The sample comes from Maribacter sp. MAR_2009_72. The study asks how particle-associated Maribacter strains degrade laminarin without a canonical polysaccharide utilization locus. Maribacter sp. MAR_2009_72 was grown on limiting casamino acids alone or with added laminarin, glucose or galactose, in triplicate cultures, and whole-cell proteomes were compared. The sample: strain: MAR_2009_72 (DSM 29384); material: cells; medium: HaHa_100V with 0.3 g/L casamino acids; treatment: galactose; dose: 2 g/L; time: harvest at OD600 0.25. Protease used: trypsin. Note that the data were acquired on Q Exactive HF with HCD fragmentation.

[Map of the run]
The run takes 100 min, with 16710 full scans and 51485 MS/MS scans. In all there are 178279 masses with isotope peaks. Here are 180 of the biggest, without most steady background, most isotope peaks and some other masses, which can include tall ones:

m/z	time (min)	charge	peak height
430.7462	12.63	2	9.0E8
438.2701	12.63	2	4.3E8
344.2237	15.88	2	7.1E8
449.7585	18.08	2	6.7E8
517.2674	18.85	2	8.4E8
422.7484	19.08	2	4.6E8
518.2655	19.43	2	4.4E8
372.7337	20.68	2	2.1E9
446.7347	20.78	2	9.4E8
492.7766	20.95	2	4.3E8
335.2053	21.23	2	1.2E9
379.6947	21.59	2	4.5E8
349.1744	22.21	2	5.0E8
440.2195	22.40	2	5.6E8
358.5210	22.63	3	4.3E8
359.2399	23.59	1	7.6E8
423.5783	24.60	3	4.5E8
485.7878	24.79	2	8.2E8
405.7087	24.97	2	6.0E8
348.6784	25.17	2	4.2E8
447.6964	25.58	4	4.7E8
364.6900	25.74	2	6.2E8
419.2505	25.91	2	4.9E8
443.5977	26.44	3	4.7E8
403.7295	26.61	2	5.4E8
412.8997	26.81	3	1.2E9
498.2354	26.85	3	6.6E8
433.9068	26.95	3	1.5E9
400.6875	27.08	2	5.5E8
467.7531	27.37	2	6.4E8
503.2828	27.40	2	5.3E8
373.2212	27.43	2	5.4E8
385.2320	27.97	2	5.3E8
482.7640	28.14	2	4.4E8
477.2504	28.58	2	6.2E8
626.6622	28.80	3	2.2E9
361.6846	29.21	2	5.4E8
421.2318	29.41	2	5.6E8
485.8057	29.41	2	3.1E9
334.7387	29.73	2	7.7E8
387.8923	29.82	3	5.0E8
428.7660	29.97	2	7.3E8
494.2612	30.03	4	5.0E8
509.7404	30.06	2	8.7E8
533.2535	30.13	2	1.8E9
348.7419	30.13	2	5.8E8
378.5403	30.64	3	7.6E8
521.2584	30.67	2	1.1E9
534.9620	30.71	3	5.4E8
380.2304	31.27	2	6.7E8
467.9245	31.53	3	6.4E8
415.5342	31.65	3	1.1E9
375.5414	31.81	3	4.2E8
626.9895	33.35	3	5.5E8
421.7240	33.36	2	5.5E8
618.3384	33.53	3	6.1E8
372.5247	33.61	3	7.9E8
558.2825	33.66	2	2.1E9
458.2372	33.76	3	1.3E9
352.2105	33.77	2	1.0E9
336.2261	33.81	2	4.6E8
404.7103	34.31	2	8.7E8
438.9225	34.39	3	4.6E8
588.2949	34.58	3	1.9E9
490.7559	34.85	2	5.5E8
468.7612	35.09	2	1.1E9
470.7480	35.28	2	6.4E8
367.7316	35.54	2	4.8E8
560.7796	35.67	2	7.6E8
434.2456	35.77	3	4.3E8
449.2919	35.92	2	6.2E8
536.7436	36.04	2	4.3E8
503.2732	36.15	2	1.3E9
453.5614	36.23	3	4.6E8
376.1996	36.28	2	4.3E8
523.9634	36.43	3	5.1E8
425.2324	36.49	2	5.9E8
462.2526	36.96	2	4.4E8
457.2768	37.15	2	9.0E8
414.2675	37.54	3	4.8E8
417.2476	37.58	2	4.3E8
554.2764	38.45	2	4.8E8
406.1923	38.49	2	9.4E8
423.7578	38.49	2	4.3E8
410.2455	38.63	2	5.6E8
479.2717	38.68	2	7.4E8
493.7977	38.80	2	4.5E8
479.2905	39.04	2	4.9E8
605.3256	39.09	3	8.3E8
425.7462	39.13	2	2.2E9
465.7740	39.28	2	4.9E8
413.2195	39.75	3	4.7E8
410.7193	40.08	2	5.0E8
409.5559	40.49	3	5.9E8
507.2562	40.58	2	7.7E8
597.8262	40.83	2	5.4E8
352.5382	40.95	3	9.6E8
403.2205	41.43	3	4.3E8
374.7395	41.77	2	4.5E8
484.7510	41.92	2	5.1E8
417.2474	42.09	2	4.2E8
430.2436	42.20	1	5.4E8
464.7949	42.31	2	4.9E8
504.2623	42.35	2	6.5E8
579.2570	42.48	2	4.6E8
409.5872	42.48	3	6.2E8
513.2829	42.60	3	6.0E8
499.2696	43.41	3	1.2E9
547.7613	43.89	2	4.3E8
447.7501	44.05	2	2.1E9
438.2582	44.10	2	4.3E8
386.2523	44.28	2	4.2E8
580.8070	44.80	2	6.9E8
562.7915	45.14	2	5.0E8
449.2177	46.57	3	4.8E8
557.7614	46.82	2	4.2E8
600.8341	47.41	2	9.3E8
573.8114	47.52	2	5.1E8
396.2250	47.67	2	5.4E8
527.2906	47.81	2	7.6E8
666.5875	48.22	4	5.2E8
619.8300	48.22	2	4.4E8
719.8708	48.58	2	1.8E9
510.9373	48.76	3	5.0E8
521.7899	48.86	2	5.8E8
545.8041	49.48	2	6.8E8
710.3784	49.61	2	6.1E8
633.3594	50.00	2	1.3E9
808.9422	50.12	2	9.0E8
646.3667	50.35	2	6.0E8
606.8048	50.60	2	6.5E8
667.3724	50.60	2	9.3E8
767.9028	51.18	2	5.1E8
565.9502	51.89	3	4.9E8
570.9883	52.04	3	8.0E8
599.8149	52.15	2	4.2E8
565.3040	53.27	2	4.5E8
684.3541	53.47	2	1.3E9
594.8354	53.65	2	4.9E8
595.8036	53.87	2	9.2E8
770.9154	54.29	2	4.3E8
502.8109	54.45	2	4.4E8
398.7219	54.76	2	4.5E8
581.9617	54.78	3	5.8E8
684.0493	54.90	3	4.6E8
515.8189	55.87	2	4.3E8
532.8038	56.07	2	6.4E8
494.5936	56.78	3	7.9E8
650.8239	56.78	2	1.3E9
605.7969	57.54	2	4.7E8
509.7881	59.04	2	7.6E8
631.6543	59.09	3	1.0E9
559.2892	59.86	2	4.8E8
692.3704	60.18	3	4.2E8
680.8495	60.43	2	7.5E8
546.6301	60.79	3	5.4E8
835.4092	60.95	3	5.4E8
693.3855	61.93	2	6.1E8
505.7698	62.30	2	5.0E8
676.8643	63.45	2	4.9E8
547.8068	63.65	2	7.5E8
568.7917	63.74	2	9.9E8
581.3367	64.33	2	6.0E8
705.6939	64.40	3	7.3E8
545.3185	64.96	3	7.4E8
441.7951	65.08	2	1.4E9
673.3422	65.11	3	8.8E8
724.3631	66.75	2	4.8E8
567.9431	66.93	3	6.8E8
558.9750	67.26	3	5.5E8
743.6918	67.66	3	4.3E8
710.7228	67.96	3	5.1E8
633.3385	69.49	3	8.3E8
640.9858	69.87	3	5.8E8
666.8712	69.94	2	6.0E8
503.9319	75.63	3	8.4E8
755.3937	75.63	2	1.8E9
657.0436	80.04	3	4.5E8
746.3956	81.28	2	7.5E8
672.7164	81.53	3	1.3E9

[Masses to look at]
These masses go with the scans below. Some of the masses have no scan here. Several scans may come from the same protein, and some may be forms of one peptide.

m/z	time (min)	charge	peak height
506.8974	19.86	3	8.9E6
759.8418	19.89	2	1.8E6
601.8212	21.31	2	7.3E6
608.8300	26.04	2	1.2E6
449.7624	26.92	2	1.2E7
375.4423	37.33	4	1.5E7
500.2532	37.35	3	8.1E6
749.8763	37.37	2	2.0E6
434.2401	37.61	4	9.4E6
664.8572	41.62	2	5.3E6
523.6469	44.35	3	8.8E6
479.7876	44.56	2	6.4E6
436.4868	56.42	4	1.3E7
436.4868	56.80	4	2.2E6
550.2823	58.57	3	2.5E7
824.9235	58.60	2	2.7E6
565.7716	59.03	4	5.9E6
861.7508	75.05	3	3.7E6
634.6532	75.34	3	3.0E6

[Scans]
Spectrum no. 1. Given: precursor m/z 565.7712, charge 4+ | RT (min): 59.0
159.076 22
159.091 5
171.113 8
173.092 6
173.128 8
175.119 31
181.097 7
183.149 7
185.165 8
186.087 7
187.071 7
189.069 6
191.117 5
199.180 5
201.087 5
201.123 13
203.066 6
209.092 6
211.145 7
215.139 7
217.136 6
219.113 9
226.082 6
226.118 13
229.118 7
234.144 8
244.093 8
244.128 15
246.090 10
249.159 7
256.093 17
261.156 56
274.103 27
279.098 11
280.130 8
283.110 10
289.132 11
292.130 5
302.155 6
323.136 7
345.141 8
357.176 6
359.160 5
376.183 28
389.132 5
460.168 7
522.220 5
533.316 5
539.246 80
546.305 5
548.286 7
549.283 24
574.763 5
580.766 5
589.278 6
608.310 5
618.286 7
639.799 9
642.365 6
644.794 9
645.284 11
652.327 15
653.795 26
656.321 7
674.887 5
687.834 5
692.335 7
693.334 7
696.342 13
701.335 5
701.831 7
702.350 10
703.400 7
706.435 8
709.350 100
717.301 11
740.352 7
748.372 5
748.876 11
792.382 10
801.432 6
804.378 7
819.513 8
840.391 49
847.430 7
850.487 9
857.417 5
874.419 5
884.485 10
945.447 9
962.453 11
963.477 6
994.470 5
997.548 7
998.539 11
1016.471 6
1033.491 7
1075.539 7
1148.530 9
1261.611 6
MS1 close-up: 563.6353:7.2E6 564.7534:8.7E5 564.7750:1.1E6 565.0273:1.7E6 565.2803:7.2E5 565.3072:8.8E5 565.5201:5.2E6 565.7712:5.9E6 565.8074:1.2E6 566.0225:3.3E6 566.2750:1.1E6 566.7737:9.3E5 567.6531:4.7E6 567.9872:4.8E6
Assigned peaks: b2 at 159.076; internal GL at 171.113; internal AN at 186.087; internal DA at 187.071; internal MG at 189.069; internal FA-CO at 191.117; internal SD at 203.066; internal FA at 219.113; internal NE-H2O at 226.082; internal NE at 244.093; y2-NH3 at 244.128; b3-H2O at 256.093; y2 at 261.156; b3 at 274.103; internal YD at 279.098; internal LMG at 302.155; b4 at 345.141; internal NEL at 357.176; b7++ at 359.160; y3 at 376.183; internal SDAD at 389.132; b5 at 460.168; y4-NH3 at 522.220; y4 at 539.246; b11-NH3++ at 580.766; b11++ at 589.278; b12-H2O++ at 644.794; b12-NH3++ at 645.284; y5 at 652.327; b12++ at 653.795; b13-H2O++ at 701.335; b13-NH3++ at 701.831; y6 at 709.350; b7 at 717.301; b15++ at 804.378; y7 at 840.391
Peptide call: ASDADKEKFANELMGLYDNK as its M+1 isotope, confident

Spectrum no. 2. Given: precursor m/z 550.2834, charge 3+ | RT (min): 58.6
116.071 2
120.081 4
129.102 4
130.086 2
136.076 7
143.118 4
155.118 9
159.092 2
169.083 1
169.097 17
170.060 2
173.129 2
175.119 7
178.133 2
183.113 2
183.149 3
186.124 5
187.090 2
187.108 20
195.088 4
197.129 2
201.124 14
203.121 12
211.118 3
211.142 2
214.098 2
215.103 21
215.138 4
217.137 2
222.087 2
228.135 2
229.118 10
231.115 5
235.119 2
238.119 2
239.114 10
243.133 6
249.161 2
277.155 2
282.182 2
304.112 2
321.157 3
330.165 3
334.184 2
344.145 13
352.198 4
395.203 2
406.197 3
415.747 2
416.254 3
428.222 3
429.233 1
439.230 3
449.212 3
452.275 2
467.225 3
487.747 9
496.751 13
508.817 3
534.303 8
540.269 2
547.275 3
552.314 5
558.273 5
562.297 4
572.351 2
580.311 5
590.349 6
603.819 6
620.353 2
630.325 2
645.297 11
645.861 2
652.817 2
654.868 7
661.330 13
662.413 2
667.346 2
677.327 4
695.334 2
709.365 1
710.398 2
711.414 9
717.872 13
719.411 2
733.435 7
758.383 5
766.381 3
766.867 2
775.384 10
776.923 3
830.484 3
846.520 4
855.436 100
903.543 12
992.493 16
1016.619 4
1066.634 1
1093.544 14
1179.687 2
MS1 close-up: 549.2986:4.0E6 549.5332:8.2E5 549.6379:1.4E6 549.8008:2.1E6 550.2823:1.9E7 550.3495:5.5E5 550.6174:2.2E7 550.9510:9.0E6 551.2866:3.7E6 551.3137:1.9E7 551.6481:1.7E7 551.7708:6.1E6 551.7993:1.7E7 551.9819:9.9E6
Assigned peaks: imm(Y) at 136.076; internal LS-CO at 173.129; y1 at 175.119; internal LS-H2O at 183.113; internal PL-CO at 183.149; a2 at 187.108; internal IT-H2O at 197.129; internal LS at 201.124; internal TH-CO at 211.118; internal PL at 211.142; b2 at 215.103; internal IT at 215.138; internal DL at 229.118; internal HP at 235.119; internal TH at 239.114; y2-NH3 at 321.157; internal DIT at 330.165; internal ITH-H2O at 334.184; internal DLD at 344.145; internal ITH at 352.198; y3 at 395.203; y7++ at 428.222; internal DITH at 467.225; y8-H2O++ at 487.747; y8++ at 496.751; y9++ at 547.275; y4 at 558.273; y10++ at 603.819; y5 at 645.297; y11-NH3++ at 652.817; y11++ at 661.330; y12-NH3++ at 709.365; y12++ at 717.872; y6 at 758.383; y13-H2O++ at 766.381; y13-NH3++ at 766.867; y13++ at 775.384; y7 at 855.436; y8 at 992.493; y9 at 1093.544
Peptide call: VDLDITHPLSYGYR, confident

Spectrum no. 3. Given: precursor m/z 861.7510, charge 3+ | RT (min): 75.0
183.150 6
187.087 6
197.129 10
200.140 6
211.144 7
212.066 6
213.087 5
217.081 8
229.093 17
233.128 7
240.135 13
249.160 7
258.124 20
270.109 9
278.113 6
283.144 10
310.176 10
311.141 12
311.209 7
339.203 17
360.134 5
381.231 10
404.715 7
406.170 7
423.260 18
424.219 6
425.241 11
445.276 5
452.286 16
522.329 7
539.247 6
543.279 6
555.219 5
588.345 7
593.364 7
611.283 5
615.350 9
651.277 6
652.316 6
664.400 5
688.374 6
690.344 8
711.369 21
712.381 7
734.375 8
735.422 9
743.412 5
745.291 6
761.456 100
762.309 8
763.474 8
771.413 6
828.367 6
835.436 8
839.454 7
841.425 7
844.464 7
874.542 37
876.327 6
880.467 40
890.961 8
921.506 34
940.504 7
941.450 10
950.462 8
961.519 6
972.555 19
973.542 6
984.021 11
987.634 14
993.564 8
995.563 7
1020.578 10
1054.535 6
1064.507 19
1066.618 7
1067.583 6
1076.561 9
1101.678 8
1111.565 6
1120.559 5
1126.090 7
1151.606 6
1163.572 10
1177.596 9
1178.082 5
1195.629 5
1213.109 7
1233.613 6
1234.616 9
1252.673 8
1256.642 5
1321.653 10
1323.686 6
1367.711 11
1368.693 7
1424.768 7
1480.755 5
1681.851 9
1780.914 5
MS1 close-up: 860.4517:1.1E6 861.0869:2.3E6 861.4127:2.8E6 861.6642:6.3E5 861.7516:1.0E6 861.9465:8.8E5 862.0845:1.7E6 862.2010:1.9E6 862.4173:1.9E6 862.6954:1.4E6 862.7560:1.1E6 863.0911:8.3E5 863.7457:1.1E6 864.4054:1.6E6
Assigned peaks: b2 at 258.124; y4 at 445.276; y12-H2O++ at 652.316; y6 at 688.374; y7 at 835.436; y8 at 950.462; y9 at 1064.507; b11 at 1163.572; y11 at 1234.616; y23++ at 1256.642; y12 at 1321.653
Peptide call: AWFPYSLGPGSVSAVNDFNEANLK, fairly confident
Another precursor seems to contribute: NDM(+15.99)TDAVMFGPDGNNLLPAAVLYK (3+, m/z 861.41): y2 at 310.176; y3 at 423.260; y4 at 522.329; y7 at 761.456; y8 at 874.542; y9 at 987.634; y10 at 1101.678

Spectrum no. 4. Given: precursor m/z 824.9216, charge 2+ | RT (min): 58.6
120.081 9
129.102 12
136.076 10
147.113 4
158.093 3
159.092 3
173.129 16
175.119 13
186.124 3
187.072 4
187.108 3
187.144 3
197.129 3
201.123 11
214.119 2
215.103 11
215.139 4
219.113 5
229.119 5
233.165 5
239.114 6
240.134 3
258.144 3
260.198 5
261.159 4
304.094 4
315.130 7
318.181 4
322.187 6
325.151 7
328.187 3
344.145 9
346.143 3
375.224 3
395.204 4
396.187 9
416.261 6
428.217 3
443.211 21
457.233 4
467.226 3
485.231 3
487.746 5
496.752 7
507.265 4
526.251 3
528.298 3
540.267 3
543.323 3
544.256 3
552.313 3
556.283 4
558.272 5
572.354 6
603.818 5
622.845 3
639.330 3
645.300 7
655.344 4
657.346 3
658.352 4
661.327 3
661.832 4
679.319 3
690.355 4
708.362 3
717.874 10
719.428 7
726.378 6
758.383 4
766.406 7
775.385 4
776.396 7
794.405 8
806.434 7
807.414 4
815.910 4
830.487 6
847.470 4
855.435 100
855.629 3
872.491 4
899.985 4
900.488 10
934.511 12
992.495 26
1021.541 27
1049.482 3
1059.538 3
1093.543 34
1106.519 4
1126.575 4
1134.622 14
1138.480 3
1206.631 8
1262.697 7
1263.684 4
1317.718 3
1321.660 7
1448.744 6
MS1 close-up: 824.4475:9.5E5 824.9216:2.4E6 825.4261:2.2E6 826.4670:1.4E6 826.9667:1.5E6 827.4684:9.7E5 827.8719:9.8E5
Same neutral mass as scan 2, at another charge and at about the same time. The peaks in common include scan 2's y7, y8, y8++, y9, y10++, y11++, y12++ and y13++.
Assigned peaks: imm(Y) at 136.076; y1-NH3 at 158.093; internal LS-CO at 173.129; y1 at 175.119; a2 at 187.108; internal IT-CO at 187.144; internal IT-H2O at 197.129; internal LS at 201.123; b2 at 215.103; internal IT at 215.139; internal DL at 229.119; internal TH at 239.114; b3 at 328.187; internal DLD at 344.145; y3 at 395.204; b4 at 443.211; internal DLDI at 457.233; internal DITH at 467.226; y8-H2O++ at 487.746; y8++ at 496.752; y4 at 558.272; y10++ at 603.818; b6-H2O at 639.330; y5 at 645.300; b6 at 657.346; y11++ at 661.327; y11++ iso1 at 661.832; y12++ at 717.874; y6 at 758.383; a7 at 766.406; y13++ at 775.385; b7-H2O at 776.396; b7 at 794.405; precursor-H2O++ at 815.910; y7 at 855.435; y8 at 992.495; y9 at 1093.543; y10 at 1206.631; y11 at 1321.660
Peptide call: VDLDITHPLSYGYR, confident

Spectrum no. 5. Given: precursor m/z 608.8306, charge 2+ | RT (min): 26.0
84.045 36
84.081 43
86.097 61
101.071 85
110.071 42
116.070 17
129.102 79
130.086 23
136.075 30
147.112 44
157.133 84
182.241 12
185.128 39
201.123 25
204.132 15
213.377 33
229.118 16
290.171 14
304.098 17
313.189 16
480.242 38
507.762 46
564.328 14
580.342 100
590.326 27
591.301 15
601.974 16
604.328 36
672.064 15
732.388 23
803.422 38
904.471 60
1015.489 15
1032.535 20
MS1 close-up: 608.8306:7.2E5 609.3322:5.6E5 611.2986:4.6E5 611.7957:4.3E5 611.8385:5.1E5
Assigned peaks: imm(Q-NH3) at 84.045; imm(K-NH3) at 84.081; imm(L/I) at 86.097; imm(Q) at 101.071; y1-H2O at 129.102; y1-NH3 at 130.086; y1 at 147.112; a2 at 157.133; b2 at 185.128; y2 at 290.171; b3 at 313.189; y9-H2O++ at 507.762; y5 at 604.328; y6 at 732.388; y7 at 803.422; y8 at 904.471; y9-NH3 at 1015.489; y9 at 1032.535
Peptide call: ALQTAQSNLE(+14.02)K, fairly confident

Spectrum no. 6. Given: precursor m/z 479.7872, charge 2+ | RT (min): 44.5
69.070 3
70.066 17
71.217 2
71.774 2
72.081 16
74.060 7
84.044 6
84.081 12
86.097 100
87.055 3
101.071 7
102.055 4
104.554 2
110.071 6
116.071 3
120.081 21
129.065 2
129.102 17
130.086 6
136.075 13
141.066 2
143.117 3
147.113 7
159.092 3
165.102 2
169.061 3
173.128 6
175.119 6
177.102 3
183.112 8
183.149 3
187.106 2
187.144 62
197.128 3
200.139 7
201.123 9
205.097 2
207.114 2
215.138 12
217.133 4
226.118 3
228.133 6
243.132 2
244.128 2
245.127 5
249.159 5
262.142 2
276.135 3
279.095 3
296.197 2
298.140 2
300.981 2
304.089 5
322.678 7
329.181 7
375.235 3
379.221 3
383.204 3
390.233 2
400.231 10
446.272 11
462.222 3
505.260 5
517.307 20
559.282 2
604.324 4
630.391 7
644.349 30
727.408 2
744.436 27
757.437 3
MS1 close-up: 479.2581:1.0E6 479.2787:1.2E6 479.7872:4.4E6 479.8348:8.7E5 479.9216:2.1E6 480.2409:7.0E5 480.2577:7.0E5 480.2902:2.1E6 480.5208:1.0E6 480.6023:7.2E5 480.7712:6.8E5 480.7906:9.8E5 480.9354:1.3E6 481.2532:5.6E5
Assigned peaks: a1 at 74.060; imm(L/I) at 86.097; imm(N) at 87.055; internal LS-CO at 173.128; y1 at 175.119; internal LS-H2O at 183.112; a2 at 187.144; b2-H2O at 197.128; internal IN-CO at 200.139; internal LS at 201.123; b2 at 215.138; internal IN at 228.133; y2-NH3 at 245.127; b3 at 329.181; y3 at 375.235; y4 at 446.272; y5 at 517.307; y6 at 630.391; y7-NH3 at 727.408; y7 at 744.436
Peptide call: TINLAALSR, confident
Protein: DNA-binding transcriptional regulator, GntR family (SAMN05192545_1431, A0ABY0UCQ4, Maribacter dokdonensis)

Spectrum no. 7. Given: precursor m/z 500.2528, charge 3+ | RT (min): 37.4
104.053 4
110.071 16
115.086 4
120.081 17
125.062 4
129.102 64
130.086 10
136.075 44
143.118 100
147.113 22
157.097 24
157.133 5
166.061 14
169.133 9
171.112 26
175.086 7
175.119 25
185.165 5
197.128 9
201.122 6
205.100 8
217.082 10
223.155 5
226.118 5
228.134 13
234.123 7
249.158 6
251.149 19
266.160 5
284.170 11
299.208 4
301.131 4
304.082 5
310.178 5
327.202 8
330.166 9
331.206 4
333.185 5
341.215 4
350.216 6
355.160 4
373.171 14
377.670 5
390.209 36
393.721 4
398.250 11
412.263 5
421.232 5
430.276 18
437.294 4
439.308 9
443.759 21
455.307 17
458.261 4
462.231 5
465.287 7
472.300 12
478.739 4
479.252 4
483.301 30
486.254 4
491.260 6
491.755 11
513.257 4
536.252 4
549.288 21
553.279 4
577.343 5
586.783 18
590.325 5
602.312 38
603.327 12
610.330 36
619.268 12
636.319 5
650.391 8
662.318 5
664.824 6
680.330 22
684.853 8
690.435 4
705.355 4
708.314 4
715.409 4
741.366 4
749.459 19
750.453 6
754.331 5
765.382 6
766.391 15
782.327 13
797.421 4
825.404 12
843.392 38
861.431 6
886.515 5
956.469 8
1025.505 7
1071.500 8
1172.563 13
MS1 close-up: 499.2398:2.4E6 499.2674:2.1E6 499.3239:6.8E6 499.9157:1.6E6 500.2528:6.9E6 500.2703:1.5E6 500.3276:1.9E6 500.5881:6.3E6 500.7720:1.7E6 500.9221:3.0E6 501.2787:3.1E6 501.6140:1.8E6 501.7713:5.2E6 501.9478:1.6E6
Assigned peaks: imm(M) at 104.053; imm(H) at 110.071; y1-H2O at 129.102; y1-NH3 at 130.086; imm(Y) at 136.075; a2 at 143.118; y1 at 147.113; b2 at 171.112; b3 at 228.134; y2-H2O at 266.160; y2 at 284.170; a4 at 299.208; b4 at 327.202; internal TDI at 330.166; internal GVTD at 373.171; y3 at 421.232; y8++ at 478.739; y9++ at 536.252; y5 at 549.288; y10++ at 586.783; y11++ at 636.319; y12++ at 664.824; y6 at 680.330; y7 at 843.392; y8 at 956.469; y9 at 1071.500; y10 at 1172.563
Peptide call: GLGVTDIYMGAHHK, confident

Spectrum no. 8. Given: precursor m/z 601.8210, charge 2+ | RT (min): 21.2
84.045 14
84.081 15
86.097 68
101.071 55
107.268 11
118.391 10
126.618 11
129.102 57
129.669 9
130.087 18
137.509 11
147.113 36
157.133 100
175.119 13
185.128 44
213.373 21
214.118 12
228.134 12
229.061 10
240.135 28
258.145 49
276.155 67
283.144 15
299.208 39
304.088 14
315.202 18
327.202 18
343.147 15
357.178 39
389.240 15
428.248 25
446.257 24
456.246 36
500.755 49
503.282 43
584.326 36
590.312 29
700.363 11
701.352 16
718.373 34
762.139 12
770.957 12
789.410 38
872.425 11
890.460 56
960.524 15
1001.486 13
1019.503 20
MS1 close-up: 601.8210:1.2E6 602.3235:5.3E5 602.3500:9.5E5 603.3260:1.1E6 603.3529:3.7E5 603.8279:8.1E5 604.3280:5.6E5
Against scan 5, this peptide measures about 14.02 Da lighter. Shared peaks include scan 5's b2 and y1. Shifted by that mass: that scan's y2 to 276.155, y5 to 590.312, y6 to 718.373, y7 to 789.410, y8 to 890.460.
Assigned peaks: imm(E-H2O) at 84.045; imm(K-NH3) at 84.081; imm(L/I) at 86.097; imm(Q) at 101.071; y1-H2O at 129.102; y1-NH3 at 130.087; y1 at 147.113; a2 at 157.133; b2 at 185.128; internal NL at 228.134; y2-H2O at 258.145; y2 at 276.155; internal NLE at 357.178; y3 at 389.240; y9-H2O++ at 500.755; y4 at 503.282; y5 at 590.312; b7 at 700.363; y6-NH3 at 701.352; y6 at 718.373; y7 at 789.410; y8 at 890.460; y9-NH3 at 1001.486
Peptide call: ALQTAQSNLEK, confident

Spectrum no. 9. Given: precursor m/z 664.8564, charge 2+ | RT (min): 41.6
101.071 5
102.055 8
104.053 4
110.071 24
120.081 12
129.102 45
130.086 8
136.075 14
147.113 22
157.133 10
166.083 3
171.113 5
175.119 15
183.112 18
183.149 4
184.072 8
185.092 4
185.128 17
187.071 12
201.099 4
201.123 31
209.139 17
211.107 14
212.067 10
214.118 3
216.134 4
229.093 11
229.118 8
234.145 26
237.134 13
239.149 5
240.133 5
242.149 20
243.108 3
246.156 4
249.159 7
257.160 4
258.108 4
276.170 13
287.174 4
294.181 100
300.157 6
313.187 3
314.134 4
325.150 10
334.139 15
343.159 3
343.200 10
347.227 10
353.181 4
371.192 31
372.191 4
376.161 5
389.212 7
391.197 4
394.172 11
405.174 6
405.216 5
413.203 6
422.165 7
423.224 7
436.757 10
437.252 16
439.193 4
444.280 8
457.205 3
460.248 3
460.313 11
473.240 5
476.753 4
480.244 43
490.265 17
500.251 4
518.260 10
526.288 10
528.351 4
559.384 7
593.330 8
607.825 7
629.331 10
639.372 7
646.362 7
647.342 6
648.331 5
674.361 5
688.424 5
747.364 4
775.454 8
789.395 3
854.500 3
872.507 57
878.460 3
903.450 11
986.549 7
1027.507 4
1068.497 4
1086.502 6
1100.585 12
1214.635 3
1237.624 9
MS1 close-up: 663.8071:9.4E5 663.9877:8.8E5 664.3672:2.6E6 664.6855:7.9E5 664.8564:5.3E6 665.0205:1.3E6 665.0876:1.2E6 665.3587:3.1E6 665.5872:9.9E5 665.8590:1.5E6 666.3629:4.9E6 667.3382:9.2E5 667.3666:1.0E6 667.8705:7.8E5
Assigned peaks: a1 at 102.055; y1-H2O at 129.102; y1-NH3 at 130.086; y1 at 147.113; a2 at 201.123; b2-H2O at 211.107; y2-H2O at 216.134; b2 at 229.118; y2 at 234.145; internal PSE at 314.134; b3-H2O at 325.150; b3 at 343.159; y3 at 347.227; internal PSEV at 413.203; y8++ at 436.757; b4-H2O at 439.193; b4 at 457.205; y4 at 460.313; internal PSEVL at 526.288; y5 at 559.384; internal PSEVLI at 639.372; y6 at 688.424; y7 at 775.454; y8-H2O at 854.500; y8 at 872.507; y9 at 986.549; y10 at 1100.585
Peptide call: EVNNPSEVLISK, confident
Protein: DNA repair protein RadA (radA, A0ABY0UZ27, Maribacter dokdonensis)

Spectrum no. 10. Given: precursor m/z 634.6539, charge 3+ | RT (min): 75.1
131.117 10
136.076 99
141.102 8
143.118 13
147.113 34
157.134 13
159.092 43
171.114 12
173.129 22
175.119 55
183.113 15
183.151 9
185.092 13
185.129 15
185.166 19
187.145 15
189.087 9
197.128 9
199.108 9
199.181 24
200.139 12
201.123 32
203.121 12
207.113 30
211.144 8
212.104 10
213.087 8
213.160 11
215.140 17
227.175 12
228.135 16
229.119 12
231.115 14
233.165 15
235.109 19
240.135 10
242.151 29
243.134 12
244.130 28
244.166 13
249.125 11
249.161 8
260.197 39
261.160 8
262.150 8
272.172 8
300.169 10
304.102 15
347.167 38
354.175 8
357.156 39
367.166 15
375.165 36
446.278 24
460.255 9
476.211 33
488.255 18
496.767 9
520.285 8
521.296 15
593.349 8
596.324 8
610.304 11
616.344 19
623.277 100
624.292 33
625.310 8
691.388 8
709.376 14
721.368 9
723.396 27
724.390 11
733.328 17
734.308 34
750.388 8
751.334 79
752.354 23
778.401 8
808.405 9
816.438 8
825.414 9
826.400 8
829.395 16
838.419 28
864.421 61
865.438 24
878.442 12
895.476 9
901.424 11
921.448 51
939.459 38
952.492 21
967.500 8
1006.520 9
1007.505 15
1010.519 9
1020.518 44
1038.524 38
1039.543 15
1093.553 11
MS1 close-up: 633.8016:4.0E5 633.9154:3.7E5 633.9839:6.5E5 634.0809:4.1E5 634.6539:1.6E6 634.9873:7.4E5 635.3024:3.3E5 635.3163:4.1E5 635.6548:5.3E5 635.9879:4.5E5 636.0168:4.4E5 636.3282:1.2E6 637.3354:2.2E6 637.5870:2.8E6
Assigned peaks: y1 at 175.119; a2 at 199.181; b2 at 227.175; y3 at 347.167; y6-H2O++ at 367.166; y4 at 476.211; y5 at 623.277; b6 at 723.396; y6-H2O at 733.328; y6-NH3 at 734.308; y6 at 751.334; b13++ at 778.401; y14-H2O++ at 829.395; b7 at 838.419; y7 at 864.421; b8-H2O at 921.448; b8 at 939.459; b9-H2O at 1020.518; b9 at 1038.524
Peptide call: ILEHMVDTVLQFEGDR, confident
Protein: DNA repair protein RadA (radA, A0ABY0UZ27, Maribacter dokdonensis)

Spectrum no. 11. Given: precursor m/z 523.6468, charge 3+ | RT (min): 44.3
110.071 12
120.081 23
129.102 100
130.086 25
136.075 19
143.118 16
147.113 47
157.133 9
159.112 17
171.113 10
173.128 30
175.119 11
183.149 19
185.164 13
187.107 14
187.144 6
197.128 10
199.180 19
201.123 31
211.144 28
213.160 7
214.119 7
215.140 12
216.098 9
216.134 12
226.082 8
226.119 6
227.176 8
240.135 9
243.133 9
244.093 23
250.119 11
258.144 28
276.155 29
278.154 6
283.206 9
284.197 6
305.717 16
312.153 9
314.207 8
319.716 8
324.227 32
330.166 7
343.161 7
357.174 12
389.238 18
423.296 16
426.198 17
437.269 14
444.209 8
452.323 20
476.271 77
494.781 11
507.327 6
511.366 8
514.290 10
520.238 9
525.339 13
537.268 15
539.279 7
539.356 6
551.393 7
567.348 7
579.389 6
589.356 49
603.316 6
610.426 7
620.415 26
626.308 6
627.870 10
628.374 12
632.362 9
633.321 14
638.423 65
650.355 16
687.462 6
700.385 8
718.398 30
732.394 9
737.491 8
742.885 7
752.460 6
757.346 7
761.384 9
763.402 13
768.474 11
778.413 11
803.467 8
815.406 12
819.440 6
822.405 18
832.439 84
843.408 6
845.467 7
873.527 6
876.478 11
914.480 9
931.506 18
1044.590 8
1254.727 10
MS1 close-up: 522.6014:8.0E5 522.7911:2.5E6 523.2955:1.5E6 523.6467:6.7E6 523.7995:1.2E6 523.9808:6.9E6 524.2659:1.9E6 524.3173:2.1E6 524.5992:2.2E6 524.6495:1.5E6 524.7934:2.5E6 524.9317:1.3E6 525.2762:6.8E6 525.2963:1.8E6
Assigned peaks: y1-H2O at 129.102; y1-NH3 at 130.086; y1 at 147.113; a2 at 159.112; b2 at 187.107; y2-H2O at 258.144; y2 at 276.155; internal EIS-H2O at 312.153; internal ISI at 314.207; b6++ at 319.716; internal PLL at 324.227; internal EIS at 330.166; internal VNE at 343.161; internal NEI at 357.174; y3 at 389.238; internal PLLV at 423.296; internal NEIS at 444.209; internal KPLL at 452.323; y4 at 476.271; b5-H2O at 507.327; y9-NH3++ at 514.290; b5 at 525.339; y5 at 589.356; a6 at 610.426; b6-H2O at 620.415; y11++ at 627.870; y11++ iso1 at 628.374; b6 at 638.423; y6-H2O at 700.385; y6 at 718.398; b7 at 737.491; y7-NH3 at 815.406; y7 at 832.439; y8-NH3 at 914.480; y8 at 931.506; y9 at 1044.590; y11 at 1254.727
Peptide call: VSKPLLVNEISIEK, confident
Protein: DNA repair protein RadA (radA, A0ABY0UZ27, Maribacter dokdonensis)

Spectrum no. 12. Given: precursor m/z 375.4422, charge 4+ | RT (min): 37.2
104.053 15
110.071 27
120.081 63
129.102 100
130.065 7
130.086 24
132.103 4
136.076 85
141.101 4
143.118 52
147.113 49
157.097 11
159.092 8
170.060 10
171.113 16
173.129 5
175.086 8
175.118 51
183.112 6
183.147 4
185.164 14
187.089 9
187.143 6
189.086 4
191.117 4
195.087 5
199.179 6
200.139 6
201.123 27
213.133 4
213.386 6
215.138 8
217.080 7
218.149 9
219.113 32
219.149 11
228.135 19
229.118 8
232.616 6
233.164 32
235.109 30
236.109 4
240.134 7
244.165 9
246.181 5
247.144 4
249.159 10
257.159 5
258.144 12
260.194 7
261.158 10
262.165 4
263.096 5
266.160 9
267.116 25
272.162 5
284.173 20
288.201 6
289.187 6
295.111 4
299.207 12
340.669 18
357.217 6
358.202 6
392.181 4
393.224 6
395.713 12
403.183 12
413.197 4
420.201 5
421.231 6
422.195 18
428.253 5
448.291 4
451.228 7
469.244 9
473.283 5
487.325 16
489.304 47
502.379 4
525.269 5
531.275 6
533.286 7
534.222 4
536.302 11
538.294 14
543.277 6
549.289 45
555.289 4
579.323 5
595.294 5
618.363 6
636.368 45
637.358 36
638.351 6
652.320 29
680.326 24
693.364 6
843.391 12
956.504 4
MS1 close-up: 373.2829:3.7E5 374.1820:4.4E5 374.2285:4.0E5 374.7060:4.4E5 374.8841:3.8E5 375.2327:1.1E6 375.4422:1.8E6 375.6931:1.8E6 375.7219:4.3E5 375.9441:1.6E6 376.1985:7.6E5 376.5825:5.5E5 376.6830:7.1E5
The same neutral mass as scan 7, at another charge and at about the same time. The peaks in common include scan 7's b2, b3, y1, y2, y3, y5, y6 and y7.
Assigned peaks: imm(M) at 104.053; imm(H) at 110.071; y1-H2O at 129.102; y1-NH3 at 130.086; imm(Y) at 136.076; a2 at 143.118; y1 at 147.113; b2 at 171.113; a3 at 200.139; b3 at 228.135; internal GVT-H2O at 240.134; internal GVT at 258.144; y2-H2O at 266.160; y2 at 284.173; y6++ at 340.669; internal DIY at 392.181; internal GAHH at 403.183; y3 at 421.231; y7++ at 422.195; b5 at 428.253; b6-H2O at 525.269; b6 at 543.277; y5 at 549.289; b7-H2O at 638.351; y6 at 680.326; y7 at 843.391
Peptide call: GLGVTDIYMGAHHK, confident

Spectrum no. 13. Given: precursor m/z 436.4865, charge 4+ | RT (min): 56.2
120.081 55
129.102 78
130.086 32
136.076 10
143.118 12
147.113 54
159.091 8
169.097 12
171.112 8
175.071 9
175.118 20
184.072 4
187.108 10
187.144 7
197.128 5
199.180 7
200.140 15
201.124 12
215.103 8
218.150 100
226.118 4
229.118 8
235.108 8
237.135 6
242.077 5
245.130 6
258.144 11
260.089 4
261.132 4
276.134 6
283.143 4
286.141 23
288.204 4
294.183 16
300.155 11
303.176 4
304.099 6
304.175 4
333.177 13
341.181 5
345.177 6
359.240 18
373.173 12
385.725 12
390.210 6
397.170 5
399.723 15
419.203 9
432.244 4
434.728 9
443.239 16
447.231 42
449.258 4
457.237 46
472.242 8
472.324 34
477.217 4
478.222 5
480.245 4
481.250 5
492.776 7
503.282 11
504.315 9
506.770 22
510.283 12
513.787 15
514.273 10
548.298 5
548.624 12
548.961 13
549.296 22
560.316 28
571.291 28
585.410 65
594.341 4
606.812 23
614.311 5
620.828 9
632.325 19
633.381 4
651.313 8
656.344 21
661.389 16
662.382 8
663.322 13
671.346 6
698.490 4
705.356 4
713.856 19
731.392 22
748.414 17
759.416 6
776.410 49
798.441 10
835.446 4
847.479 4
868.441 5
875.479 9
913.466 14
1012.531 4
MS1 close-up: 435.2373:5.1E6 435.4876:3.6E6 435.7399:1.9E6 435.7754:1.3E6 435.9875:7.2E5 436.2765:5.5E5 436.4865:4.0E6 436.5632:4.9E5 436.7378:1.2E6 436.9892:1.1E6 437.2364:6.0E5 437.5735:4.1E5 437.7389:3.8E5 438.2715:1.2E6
Assigned peaks: imm(F) at 120.081; y1-H2O at 129.102; y1-NH3 at 130.086; y1 at 147.113; a2 at 187.108; y2-H2O at 200.140; y2-NH3 at 201.124; b2 at 215.103; y2 at 218.150; internal AVD at 286.141; internal VEA at 300.155; y3 at 333.177; internal DFR at 419.203; y4 at 432.244; y8++ at 434.728; y5 at 503.282; b8++ at 506.770; y13+++ at 510.283; internal FRPF at 548.298; y14+++ at 548.624; y14+++ iso1 at 548.961; y14+++ iso2 at 549.296; internal PFIHV at 594.341; y6-H2O at 614.311; b10++ at 620.828; y6 at 632.325; b11++ at 656.344; y7 at 731.392; a7 at 847.479; y8 at 868.441; b7 at 875.479; b8 at 1012.531
Peptide call: VDFRPFIHVEAVDAK, confident

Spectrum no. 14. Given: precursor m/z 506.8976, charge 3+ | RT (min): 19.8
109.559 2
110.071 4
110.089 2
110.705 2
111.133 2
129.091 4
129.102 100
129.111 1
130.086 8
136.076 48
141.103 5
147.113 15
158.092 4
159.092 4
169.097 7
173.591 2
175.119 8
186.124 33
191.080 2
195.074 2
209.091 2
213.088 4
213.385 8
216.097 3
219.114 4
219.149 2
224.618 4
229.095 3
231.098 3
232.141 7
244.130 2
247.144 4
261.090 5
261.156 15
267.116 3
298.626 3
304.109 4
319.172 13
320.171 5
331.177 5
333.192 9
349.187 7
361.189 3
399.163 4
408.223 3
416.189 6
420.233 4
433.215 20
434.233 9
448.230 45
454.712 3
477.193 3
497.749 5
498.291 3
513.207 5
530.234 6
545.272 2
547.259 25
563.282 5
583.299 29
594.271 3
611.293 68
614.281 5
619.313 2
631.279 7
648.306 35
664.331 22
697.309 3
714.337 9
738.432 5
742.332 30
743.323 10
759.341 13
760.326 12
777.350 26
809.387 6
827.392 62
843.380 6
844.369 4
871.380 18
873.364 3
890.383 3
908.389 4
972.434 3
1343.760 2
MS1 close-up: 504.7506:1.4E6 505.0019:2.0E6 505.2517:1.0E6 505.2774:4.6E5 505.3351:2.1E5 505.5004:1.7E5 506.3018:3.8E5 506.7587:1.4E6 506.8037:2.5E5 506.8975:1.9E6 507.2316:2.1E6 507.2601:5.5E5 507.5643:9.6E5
Assigned peaks: a1 at 129.111; imm(Y) at 136.076; y1-NH3 at 158.092; y1 at 175.119; internal ET-H2O at 213.088; internal TN at 216.097; b3++ at 224.618; internal NN at 229.095; internal ET at 231.098; y2 at 232.141; internal ME at 261.090; y3 at 319.172; b2 at 320.171; y4-NH3 at 416.189; a3 at 420.233; y4 at 433.215; b3 at 448.230; y5-NH3 at 530.234; y5 at 547.259; a4 at 583.299; b4-NH3 at 594.271; b4 at 611.293; y6-NH3 at 631.279; y6 at 648.306; a5 at 714.337; b5 at 742.332; y7-H2O at 759.341; y7-NH3 at 760.326; y7 at 777.350; a6 at 843.380; b6 at 871.380; y8-H2O at 890.383; y8 at 908.389; b7 at 972.434
Peptide call: RYQYMETNNSGR, confident

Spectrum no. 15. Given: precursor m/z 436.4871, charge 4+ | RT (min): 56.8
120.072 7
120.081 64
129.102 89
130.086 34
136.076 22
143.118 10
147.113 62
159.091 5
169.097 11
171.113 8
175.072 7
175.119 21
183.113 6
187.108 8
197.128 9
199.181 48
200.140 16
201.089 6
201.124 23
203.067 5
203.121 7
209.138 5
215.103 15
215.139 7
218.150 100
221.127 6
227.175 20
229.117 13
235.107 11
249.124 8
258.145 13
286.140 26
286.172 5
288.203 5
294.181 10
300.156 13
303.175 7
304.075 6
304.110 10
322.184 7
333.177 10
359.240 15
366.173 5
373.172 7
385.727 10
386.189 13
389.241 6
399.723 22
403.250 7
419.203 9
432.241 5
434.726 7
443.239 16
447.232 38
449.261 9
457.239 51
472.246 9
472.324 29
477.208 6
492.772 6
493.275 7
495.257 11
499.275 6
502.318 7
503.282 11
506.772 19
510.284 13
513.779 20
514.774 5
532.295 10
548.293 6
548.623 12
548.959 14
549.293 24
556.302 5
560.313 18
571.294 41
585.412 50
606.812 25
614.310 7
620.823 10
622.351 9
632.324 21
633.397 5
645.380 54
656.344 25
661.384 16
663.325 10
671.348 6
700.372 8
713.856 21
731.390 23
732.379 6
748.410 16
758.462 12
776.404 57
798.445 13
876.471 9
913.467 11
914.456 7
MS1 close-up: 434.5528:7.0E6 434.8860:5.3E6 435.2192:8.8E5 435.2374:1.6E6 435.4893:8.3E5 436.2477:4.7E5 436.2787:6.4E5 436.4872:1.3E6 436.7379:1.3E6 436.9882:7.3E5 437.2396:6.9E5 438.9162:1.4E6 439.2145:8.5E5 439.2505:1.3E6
Same precursor as scan 13. The peaks in common include that scan's y3, y4, y5, y6, y7, y8++, y13+++ and y14+++.
Assigned peaks: imm(F) at 120.081; y1-H2O at 129.102; y1-NH3 at 130.086; y1 at 147.113; a2 at 187.108; y2-H2O at 200.140; y2-NH3 at 201.124; b2 at 215.103; y2 at 218.150; internal AVD at 286.140; internal VEA at 300.156; y3 at 333.177; internal DFR at 419.203; y4 at 432.241; y8++ at 434.726; y5 at 503.282; b8++ at 506.772; y13+++ at 510.284; internal FRPF at 548.293; y14+++ at 548.623; y14+++ iso1 at 548.959; y14+++ iso2 at 549.293; b9++ at 556.302; y6-H2O at 614.310; b10++ at 620.823; y6 at 632.324; b11++ at 656.344; y7 at 731.390
Peptide call: VDFRPFIHVEAVDAK, confident

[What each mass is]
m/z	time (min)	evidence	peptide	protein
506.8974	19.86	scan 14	RYQYMETNNSGR	-
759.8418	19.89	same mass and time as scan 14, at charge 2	RYQYMETNNSGR	-
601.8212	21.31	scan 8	ALQTAQSNLEK	-
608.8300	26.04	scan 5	ALQTAQSNLE(+14.02)K	-
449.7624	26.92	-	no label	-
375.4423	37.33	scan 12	GLGVTDIYMGAHHK	-
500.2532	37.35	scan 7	GLGVTDIYMGAHHK	-
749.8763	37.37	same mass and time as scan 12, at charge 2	GLGVTDIYMGAHHK	-
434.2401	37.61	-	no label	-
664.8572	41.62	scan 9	EVNNPSEVLISK	radA
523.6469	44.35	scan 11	VSKPLLVNEISIEK	radA
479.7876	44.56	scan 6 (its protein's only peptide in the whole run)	TINLAALSR	DNA-binding transcriptional regulator, GntR family (A0ABY0UCQ4) (rests on one peptide)
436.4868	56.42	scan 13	VDFRPFIHVEAVDAK	-
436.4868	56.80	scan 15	VDFRPFIHVEAVDAK	-
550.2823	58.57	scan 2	VDLDITHPLSYGYR	-
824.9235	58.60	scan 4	VDLDITHPLSYGYR	-
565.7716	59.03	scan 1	ASDADKEKFANELMGLYDNK as its M+1 isotope	-
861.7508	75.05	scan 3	AWFPYSLGPGSVSAVNDFNEANLK	-
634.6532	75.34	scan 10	ILEHMVDTVLQFEGDR	radA

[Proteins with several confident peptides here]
- Scans 9, 10 and 11: 3 peptides of DNA repair protein RadA (radA, A0ABY0UZ27, Maribacter dokdonensis). These scans cover residues 56-69, 226-241 and 273-284 of its 453 residues.